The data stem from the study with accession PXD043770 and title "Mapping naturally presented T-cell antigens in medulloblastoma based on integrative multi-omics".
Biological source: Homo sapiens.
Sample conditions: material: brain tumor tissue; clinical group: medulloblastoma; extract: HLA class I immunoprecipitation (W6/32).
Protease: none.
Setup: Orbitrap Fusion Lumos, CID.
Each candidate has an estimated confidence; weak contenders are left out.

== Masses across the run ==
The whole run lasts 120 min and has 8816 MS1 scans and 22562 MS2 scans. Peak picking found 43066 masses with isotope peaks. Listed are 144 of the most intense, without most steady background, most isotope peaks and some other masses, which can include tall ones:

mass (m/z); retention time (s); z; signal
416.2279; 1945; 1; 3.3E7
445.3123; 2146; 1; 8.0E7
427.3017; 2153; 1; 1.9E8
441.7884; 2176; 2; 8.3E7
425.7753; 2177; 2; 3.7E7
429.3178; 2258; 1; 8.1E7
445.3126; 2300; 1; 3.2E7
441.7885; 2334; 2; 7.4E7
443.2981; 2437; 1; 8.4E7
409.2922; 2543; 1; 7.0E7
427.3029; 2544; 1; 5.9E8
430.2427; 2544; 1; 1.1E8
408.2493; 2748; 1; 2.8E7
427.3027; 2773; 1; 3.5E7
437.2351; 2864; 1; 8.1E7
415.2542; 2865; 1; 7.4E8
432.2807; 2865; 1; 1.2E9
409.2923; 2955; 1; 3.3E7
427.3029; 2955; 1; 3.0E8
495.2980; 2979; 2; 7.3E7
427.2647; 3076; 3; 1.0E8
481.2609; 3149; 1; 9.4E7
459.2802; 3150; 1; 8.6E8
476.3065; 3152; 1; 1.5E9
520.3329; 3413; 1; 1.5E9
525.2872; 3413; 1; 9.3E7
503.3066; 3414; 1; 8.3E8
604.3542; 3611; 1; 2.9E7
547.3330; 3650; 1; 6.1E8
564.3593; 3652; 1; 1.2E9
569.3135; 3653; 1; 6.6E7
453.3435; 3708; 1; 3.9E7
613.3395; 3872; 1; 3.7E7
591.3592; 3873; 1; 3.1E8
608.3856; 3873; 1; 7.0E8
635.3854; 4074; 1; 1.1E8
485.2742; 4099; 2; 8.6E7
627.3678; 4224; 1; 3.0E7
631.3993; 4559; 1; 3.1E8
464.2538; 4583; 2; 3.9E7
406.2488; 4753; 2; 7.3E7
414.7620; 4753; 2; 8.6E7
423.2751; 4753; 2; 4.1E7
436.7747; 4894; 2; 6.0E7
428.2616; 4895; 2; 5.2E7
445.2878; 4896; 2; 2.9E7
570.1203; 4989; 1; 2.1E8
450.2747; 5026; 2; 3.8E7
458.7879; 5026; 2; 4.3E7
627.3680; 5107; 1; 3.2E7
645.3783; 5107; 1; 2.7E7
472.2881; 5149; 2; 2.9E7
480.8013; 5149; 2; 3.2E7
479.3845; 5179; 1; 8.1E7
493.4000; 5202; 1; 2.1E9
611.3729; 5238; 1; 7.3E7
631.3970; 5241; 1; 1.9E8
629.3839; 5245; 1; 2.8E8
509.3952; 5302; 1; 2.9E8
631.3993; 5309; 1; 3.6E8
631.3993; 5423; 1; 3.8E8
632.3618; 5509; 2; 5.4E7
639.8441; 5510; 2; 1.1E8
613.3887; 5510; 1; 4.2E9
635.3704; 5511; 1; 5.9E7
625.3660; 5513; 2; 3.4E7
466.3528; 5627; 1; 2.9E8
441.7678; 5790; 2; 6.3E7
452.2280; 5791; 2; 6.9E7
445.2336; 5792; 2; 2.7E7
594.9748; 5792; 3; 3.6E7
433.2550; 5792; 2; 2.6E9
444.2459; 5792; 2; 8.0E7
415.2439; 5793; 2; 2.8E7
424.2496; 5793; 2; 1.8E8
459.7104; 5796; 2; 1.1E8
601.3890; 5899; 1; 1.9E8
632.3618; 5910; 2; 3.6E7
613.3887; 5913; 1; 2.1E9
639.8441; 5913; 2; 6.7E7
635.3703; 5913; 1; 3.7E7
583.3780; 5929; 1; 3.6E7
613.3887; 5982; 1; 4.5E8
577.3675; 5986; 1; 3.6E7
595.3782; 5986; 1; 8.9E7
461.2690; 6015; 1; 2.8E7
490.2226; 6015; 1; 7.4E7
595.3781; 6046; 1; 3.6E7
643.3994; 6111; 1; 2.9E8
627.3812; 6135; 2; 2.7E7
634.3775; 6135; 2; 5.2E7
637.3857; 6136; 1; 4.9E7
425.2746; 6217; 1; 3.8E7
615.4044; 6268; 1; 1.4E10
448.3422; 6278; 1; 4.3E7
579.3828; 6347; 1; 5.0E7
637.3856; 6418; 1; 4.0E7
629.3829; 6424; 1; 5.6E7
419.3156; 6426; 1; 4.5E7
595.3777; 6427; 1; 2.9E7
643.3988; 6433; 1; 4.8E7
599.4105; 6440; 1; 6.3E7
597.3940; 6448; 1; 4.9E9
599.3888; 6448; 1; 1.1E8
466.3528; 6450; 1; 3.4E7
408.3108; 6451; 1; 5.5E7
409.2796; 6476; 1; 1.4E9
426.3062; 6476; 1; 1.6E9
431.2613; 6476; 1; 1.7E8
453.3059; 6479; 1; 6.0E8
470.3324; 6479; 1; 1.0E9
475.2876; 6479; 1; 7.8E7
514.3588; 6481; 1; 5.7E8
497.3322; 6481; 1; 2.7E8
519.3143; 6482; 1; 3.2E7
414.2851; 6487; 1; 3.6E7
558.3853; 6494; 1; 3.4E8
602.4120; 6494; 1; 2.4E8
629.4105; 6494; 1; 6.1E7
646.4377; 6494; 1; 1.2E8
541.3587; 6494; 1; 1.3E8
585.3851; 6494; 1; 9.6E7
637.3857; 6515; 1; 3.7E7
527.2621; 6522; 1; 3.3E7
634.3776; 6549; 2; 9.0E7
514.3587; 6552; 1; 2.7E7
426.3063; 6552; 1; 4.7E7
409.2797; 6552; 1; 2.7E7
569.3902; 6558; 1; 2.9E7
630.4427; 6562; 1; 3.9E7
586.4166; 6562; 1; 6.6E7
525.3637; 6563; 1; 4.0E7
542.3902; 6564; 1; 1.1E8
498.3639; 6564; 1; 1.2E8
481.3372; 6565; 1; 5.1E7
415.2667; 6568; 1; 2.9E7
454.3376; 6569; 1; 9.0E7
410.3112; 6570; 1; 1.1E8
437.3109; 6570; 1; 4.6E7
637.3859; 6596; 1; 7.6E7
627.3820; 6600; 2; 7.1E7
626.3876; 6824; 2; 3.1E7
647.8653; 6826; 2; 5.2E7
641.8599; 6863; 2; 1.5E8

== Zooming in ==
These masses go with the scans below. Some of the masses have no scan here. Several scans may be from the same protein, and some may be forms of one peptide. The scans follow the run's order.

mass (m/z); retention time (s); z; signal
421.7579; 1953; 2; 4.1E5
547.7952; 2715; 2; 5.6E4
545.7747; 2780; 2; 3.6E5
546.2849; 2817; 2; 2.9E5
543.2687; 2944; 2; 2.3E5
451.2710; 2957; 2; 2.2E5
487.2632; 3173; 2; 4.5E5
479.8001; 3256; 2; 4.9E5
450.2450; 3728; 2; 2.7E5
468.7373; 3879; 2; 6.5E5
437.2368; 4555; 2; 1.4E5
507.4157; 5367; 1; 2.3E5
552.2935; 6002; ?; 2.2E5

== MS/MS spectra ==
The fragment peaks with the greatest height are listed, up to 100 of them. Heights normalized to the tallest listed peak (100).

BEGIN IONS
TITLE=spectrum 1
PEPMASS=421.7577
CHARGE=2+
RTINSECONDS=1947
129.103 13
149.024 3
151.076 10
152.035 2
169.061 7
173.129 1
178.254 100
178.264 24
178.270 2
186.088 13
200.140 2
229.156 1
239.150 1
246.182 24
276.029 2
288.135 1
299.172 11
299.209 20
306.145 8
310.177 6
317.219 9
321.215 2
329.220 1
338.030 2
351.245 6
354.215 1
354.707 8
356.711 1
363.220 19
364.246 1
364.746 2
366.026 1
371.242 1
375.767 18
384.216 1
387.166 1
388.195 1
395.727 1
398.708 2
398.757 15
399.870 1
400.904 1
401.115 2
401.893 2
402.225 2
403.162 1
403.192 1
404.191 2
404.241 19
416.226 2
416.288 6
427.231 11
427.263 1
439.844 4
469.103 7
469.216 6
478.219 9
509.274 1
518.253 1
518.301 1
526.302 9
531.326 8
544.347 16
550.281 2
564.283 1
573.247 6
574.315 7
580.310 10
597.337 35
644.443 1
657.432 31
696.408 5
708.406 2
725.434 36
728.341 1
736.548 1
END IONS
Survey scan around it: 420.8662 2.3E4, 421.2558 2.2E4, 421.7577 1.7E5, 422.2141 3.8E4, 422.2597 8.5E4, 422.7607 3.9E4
Likeliest peptide: GQLQVAKV (prob. 0.99)
Annotation: 246.182 -> y2; 317.219 -> y3; 416.288 -> y4; 544.347 -> y5; 657.432 -> y6; 329.220 -> y6(2+); 186.088 -> b2; 299.172 -> b3; 427.231 -> b4; 526.302 -> b5; 597.337 -> b6; 725.434 -> b7; 363.220 -> b7(2+); 229.156 -> y2-NH3; 299.209 -> y3-H2O; 169.061 -> b2-NH3; 509.274 -> b5-NH3; 580.310 -> b6-NH3; 708.406 -> b7-NH3; 354.215 -> b7-H2O(2+); 354.707 -> b7-NH3(2+); 200.140 -> internal AK

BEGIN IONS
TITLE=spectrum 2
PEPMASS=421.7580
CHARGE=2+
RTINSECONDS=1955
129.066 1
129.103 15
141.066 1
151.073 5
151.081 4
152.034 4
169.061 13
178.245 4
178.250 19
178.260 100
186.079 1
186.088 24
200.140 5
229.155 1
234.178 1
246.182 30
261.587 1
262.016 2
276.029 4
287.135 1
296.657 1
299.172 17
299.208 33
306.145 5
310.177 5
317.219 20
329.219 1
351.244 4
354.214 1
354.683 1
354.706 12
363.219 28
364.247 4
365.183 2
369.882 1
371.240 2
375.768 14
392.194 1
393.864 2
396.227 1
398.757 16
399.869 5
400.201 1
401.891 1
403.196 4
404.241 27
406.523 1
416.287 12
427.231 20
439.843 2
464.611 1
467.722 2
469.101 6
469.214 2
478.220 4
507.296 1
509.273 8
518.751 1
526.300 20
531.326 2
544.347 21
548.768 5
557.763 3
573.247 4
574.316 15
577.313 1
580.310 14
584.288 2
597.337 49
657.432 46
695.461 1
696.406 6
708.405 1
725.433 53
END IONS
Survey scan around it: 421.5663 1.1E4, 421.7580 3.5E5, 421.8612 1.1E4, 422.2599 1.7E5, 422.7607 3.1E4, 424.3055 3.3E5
The same precursor as scan 1 and at about the same time. Shared peaks include that scan's b7, b7(2+), y2, y3, y4, y5, y6 and y6(2+).
Likeliest peptide: GQLQVAKV (prob. 0.99)
Annotation: 246.182 -> y2; 317.219 -> y3; 416.287 -> y4; 544.347 -> y5; 657.432 -> y6; 329.219 -> y6(2+); 186.088 -> b2; 299.172 -> b3; 427.231 -> b4; 526.300 -> b5; 597.337 -> b6; 725.433 -> b7; 363.219 -> b7(2+); 229.155 -> y2-NH3; 299.208 -> y3-H2O; 169.061 -> b2-NH3; 509.273 -> b5-NH3; 580.310 -> b6-NH3; 708.405 -> b7-NH3; 354.214 -> b7-H2O(2+); 354.706 -> b7-NH3(2+); 200.140 -> internal AK

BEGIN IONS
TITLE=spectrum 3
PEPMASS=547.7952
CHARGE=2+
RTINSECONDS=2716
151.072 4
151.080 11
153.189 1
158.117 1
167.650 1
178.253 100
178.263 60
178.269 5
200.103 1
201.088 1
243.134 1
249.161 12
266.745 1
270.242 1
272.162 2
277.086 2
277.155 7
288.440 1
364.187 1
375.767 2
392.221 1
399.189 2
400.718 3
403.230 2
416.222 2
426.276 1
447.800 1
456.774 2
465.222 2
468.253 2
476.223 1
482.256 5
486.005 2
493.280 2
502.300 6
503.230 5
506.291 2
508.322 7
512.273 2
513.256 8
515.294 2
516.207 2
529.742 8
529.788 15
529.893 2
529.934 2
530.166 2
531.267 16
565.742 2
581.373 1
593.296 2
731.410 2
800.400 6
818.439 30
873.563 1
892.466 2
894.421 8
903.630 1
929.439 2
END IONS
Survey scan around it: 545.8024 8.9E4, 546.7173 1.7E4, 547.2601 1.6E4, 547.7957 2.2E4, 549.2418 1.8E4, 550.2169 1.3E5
Likeliest peptide: YLSTQVDRL (prob. 0.98)
Annotation: 403.230 -> y3; 502.300 -> y4; 731.410 -> y6; 818.439 -> y7; 277.155 -> b2; 364.187 -> b3; 593.296 -> b5; 482.256 -> b8(2+); 400.718 -> y7-H2O(2+); 249.161 -> a2

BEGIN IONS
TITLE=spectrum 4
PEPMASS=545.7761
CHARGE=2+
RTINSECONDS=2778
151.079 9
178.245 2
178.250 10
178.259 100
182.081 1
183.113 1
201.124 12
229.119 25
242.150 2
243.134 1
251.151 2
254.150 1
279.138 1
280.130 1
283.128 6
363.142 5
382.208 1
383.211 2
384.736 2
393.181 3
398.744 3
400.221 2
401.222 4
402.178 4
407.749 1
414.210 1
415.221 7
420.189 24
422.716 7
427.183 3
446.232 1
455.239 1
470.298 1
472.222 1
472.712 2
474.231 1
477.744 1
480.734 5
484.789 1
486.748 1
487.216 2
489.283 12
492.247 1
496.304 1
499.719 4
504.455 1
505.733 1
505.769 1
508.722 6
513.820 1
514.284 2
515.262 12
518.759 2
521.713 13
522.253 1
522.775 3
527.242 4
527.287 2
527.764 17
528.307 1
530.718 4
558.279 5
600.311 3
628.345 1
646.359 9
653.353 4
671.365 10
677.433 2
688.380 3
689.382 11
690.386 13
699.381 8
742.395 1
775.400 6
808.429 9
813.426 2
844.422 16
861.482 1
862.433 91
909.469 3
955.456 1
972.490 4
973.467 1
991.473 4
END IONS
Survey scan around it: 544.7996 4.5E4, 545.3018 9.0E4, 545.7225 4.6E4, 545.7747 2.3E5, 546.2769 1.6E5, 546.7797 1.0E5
Likeliest peptide: VESELLHTY (prob. 0.99)
Annotation: 182.081 -> y1; 283.128 -> y2; 420.189 -> y3; 646.359 -> y5; 775.400 -> y6; 862.433 -> y7; 991.473 -> y8; 229.119 -> b2; 558.279 -> b5; 671.365 -> b6; 808.429 -> b7; 909.469 -> b8; 455.239 -> b8(2+); 402.178 -> y3-H2O; 515.262 -> y4-H2O; 628.345 -> y5-H2O; 844.422 -> y7-H2O; 422.716 -> y7-H2O(2+); 973.467 -> y8-H2O; 427.183 -> b4-H2O; 653.353 -> b6-H2O; 446.232 -> b8-H2O(2+); 201.124 -> a2; 243.134 -> internal EL; 251.151 -> internal LH

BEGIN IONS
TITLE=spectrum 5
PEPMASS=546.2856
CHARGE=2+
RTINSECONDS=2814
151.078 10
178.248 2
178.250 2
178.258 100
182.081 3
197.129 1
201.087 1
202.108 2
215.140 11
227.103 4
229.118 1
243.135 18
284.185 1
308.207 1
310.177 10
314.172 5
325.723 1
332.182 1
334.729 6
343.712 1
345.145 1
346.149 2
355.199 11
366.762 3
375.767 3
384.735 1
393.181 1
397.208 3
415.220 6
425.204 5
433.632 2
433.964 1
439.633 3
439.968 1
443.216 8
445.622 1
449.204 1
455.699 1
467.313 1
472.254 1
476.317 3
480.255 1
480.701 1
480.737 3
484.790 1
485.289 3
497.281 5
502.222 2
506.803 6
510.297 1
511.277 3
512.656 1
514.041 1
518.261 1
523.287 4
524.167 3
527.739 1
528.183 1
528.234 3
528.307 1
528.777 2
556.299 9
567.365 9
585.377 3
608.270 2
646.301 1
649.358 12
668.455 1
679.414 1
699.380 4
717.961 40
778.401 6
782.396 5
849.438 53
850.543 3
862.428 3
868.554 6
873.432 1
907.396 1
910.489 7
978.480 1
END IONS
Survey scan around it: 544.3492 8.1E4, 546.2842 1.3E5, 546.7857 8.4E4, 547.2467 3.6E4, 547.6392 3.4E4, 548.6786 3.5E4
Likeliest peptide: LEAELPEKY (prob. 0.99)
Annotation: 182.081 -> y1; 310.177 -> y2; 649.358 -> y5; 778.401 -> y6; 849.438 -> y7; 978.480 -> y8; 243.135 -> b2; 314.172 -> b3; 443.216 -> b4; 556.299 -> b5; 782.396 -> b7; 910.489 -> b8; 518.261 -> y4-H2O; 480.737 -> y8-H2O(2+); 425.204 -> b4-H2O; 215.140 -> a2; 415.220 -> a4; 528.307 -> a5; 355.199 -> internal PEK

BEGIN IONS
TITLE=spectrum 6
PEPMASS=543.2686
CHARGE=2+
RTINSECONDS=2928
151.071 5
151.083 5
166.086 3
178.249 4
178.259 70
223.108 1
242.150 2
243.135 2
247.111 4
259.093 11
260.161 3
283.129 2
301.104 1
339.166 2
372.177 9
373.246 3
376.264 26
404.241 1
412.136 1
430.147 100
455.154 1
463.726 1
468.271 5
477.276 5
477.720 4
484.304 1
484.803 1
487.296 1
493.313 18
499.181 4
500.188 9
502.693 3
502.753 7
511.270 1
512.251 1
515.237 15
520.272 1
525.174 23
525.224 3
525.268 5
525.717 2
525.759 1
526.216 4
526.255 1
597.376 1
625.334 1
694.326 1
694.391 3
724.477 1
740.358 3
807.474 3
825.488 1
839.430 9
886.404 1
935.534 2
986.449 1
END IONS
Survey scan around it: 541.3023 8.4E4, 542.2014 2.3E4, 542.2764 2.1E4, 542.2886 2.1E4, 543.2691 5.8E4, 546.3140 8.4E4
Likeliest peptide: VM(ox)VDIHDQL (prob. 0.90)
Annotation: 260.161 -> y2; 512.251 -> y4; 625.334 -> y5; 740.358 -> y6; 839.430 -> y7; 986.449 -> y8; 247.111 -> b2; 477.720 -> b8(2+); 242.150 -> y2-H2O; 243.135 -> y2-NH3; 511.270 -> p-CH4SO(2+)

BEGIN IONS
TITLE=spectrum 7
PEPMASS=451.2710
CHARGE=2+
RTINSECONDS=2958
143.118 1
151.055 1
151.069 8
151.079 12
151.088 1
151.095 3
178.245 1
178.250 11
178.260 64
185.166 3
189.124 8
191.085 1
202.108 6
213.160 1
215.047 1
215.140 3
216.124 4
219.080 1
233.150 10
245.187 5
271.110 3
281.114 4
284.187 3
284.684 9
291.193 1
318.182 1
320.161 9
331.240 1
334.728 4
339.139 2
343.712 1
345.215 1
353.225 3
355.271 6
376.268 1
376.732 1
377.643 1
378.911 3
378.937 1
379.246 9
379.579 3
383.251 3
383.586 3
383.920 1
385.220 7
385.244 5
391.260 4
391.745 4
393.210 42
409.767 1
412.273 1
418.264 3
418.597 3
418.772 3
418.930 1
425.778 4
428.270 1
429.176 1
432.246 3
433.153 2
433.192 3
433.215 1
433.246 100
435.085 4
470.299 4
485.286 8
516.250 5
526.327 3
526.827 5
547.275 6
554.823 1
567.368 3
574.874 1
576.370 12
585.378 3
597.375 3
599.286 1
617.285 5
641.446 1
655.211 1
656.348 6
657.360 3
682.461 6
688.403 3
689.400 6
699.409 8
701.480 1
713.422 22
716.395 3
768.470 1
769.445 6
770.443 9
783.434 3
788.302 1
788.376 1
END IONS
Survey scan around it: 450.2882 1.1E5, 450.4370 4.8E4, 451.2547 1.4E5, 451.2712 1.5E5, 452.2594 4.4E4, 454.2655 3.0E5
Likeliest peptide: KLIDSGVGL (prob. 0.85)
Annotation: 189.124 -> y2; 345.215 -> y4; 432.246 -> y5; 547.275 -> y6; 355.271 -> b3; 470.299 -> b4; 713.422 -> b7; 770.443 -> b8

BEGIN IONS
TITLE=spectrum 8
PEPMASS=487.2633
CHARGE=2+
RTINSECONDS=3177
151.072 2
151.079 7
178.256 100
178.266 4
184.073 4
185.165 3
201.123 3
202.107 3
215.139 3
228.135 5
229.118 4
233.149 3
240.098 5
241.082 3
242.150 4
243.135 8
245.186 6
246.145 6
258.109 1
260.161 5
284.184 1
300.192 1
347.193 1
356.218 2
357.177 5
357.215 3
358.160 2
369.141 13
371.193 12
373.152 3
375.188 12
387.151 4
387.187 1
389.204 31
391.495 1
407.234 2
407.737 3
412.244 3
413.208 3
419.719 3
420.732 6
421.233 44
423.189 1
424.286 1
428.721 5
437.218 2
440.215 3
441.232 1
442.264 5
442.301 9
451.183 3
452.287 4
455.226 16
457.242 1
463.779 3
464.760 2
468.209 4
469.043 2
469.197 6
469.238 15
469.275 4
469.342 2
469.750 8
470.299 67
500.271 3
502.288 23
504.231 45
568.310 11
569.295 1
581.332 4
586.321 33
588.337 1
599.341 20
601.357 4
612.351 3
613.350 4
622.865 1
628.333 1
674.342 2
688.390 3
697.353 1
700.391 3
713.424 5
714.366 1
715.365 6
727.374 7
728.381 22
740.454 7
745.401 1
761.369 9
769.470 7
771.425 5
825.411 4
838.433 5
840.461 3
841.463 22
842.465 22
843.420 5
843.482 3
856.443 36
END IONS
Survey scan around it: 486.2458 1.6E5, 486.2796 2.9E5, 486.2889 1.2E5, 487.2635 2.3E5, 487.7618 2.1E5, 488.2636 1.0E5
Likeliest peptide: VLSGIEEQV (prob. 0.99)
Annotation: 246.145 -> y2; 375.188 -> y3; 504.231 -> y4; 674.342 -> y6; 761.369 -> y7; 300.192 -> b3; 357.215 -> b4; 470.299 -> b5; 599.341 -> b6; 728.381 -> b7; 856.443 -> b8; 228.135 -> y2-H2O; 229.118 -> y2-NH3; 357.177 -> y3-H2O; 358.160 -> y3-NH3; 452.287 -> b5-H2O; 581.332 -> b6-H2O; 838.433 -> b8-H2O; 185.165 -> a2; 442.301 -> a5; 700.391 -> a7; 369.141 -> internal EEQ-H2O; 387.151 -> internal EEQ; 387.187 -> internal SGIE
Looks chimeric with: RLAEAADLL/2 at m/z 486.28, with 245.186 -> y2; 502.288 -> y5; 612.351 -> b6; 727.374 -> b7; 840.461 -> b8

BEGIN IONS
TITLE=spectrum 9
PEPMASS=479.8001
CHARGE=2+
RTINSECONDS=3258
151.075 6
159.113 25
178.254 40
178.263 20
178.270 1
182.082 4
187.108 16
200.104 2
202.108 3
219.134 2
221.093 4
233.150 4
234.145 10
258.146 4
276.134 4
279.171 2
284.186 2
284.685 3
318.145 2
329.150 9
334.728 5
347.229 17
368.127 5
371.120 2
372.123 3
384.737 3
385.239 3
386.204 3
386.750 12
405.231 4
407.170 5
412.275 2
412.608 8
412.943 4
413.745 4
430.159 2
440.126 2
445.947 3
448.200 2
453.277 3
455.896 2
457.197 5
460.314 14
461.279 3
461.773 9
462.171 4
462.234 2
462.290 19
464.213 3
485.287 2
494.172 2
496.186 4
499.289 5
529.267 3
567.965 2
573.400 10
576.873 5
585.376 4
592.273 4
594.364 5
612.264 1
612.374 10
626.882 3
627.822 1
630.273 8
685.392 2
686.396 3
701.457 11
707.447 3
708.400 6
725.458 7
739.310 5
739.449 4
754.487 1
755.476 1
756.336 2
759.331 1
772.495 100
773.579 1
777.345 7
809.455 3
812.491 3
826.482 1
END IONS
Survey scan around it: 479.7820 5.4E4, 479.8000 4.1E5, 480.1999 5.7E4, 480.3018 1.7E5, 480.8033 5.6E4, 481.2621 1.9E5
Likeliest peptide: SVAQLLLSK (prob. 0.99)
Annotation: 234.145 -> y2; 347.229 -> y3; 460.314 -> y4; 573.400 -> y5; 701.457 -> y6; 772.495 -> y7; 386.750 -> y7(2+); 187.108 -> b2; 258.146 -> b3; 386.204 -> b4; 499.289 -> b5; 612.374 -> b6; 725.458 -> b7; 812.491 -> b8; 754.487 -> y7-H2O; 594.364 -> b6-H2O; 707.447 -> b7-H2O; 159.113 -> a2; 200.104 -> internal AQ

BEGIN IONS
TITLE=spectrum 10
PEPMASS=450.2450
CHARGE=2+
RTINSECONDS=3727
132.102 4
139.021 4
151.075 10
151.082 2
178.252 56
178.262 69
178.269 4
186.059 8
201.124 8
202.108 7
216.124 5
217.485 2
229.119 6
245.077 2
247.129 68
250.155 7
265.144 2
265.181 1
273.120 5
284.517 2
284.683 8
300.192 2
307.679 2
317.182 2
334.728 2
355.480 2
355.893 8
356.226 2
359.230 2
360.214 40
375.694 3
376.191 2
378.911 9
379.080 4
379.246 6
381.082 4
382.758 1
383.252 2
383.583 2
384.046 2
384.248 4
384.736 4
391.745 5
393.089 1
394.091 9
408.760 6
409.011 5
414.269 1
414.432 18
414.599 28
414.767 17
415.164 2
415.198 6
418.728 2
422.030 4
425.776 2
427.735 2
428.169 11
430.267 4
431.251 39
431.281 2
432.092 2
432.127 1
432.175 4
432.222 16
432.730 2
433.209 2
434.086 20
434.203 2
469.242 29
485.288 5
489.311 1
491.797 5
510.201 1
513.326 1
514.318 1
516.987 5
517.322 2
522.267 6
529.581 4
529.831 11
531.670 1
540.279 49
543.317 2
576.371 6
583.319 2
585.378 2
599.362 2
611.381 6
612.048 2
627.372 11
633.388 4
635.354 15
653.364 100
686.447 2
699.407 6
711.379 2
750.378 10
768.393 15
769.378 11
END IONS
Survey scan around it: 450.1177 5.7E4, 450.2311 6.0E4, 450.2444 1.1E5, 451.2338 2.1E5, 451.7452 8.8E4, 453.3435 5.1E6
Likeliest peptide: GQSPVALDI (prob. 0.95)
Annotation: 132.102 -> y1; 247.129 -> y2; 360.214 -> y3; 431.251 -> y4; 627.372 -> y6; 273.120 -> b3; 469.242 -> b5; 540.279 -> b6; 653.364 -> b7; 768.393 -> b8; 229.119 -> y2-H2O; 522.267 -> b6-H2O; 635.354 -> b7-H2O; 750.378 -> b8-H2O

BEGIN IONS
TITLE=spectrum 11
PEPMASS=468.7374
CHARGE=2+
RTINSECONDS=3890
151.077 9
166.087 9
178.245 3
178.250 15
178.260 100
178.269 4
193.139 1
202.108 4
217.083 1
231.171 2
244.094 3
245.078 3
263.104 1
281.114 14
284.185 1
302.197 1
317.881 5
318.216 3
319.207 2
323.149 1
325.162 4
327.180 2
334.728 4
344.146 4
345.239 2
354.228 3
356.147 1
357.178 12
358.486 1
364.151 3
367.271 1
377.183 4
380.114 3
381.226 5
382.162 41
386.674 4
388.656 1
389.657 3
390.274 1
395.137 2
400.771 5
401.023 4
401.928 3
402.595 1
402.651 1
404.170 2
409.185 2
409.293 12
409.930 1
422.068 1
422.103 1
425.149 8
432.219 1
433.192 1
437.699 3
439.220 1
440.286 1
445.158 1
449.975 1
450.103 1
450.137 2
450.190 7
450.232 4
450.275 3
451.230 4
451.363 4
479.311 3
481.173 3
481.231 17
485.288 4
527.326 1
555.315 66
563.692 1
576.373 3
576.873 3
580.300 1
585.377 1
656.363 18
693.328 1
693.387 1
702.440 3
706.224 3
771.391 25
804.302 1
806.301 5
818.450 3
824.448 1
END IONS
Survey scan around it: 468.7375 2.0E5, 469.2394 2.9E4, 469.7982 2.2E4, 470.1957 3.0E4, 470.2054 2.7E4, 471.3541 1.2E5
Likeliest peptide: NEIVVTDF (prob. 0.99)
Annotation: 166.087 -> y1; 281.114 -> y2; 382.162 -> y3; 481.231 -> y4; 580.300 -> y5; 693.387 -> y6; 244.094 -> b2; 357.178 -> b3; 555.315 -> b5; 656.363 -> b6; 771.391 -> b7; 263.104 -> y2-H2O; 364.151 -> y3-H2O; 439.220 -> b4-NH3; 217.083 -> internal TD

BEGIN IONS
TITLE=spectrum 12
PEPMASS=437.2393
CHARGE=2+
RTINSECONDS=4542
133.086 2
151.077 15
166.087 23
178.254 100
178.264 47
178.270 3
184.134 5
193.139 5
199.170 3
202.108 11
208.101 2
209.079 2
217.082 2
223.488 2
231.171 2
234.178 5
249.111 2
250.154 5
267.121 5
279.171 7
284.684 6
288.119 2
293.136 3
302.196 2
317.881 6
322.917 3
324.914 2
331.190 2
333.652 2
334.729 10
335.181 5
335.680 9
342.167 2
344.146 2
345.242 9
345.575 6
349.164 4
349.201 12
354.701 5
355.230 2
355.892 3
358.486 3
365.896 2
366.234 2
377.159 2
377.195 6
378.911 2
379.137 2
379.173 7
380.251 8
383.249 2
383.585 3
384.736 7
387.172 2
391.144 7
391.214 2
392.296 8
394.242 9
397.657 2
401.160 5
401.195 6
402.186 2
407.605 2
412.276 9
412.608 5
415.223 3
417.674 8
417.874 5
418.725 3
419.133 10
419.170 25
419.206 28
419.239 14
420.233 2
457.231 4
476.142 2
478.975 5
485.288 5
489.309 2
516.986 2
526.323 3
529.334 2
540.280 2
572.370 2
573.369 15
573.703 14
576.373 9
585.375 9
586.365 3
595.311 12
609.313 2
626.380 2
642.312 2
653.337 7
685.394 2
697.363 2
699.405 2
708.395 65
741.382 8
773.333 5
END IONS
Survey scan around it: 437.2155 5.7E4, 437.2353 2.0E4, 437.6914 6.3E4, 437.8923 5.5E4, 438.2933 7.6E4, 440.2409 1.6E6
Likeliest peptide: SEAPPLLF (prob. 0.65)
Annotation: 166.087 -> y1; 279.171 -> y2; 489.309 -> y4; 586.365 -> y5; 217.082 -> b2; 288.119 -> b3; 595.311 -> b6; 708.395 -> b7

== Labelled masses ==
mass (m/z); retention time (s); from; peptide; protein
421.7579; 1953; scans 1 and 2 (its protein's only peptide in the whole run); GQLQVAKV; C11orf68 (rests on one peptide)
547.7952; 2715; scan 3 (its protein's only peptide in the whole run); YLSTQVDRL; SLC33A1 (rests on one peptide)
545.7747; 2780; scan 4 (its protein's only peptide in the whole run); VESELLHTY; SLC38A2 (or a close relative) (rests on one peptide)
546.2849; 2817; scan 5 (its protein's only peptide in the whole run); LEAELPEKY; PKP2 (rests on one peptide)
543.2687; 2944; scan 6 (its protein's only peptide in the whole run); VM(ox)VDIHDQL; RNF38 (rests on one peptide)
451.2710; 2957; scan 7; KLIDSGVGL; KDM5A
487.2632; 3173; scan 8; VLSGIEEQV; COPS7A
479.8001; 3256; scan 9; SVAQLLLSK; KDM5A
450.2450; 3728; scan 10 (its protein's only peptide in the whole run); GQSPVALDI; SH3TC1 (rests on one peptide)
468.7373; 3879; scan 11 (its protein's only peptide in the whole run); NEIVVTDF; TRIM3 (rests on one peptide)
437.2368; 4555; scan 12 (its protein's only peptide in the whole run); SEAPPLLF (uncertain); WASHC2A (or a close relative), if the peptide is right (rests on one peptide)
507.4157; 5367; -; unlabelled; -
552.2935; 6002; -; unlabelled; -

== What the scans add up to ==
- Scans 7 and 9: 2 peptides of Lysine-specific demethylase 5A (KDM5A, P29375). These scans cover residues 796-804 and 924-932 of its 1690 residues.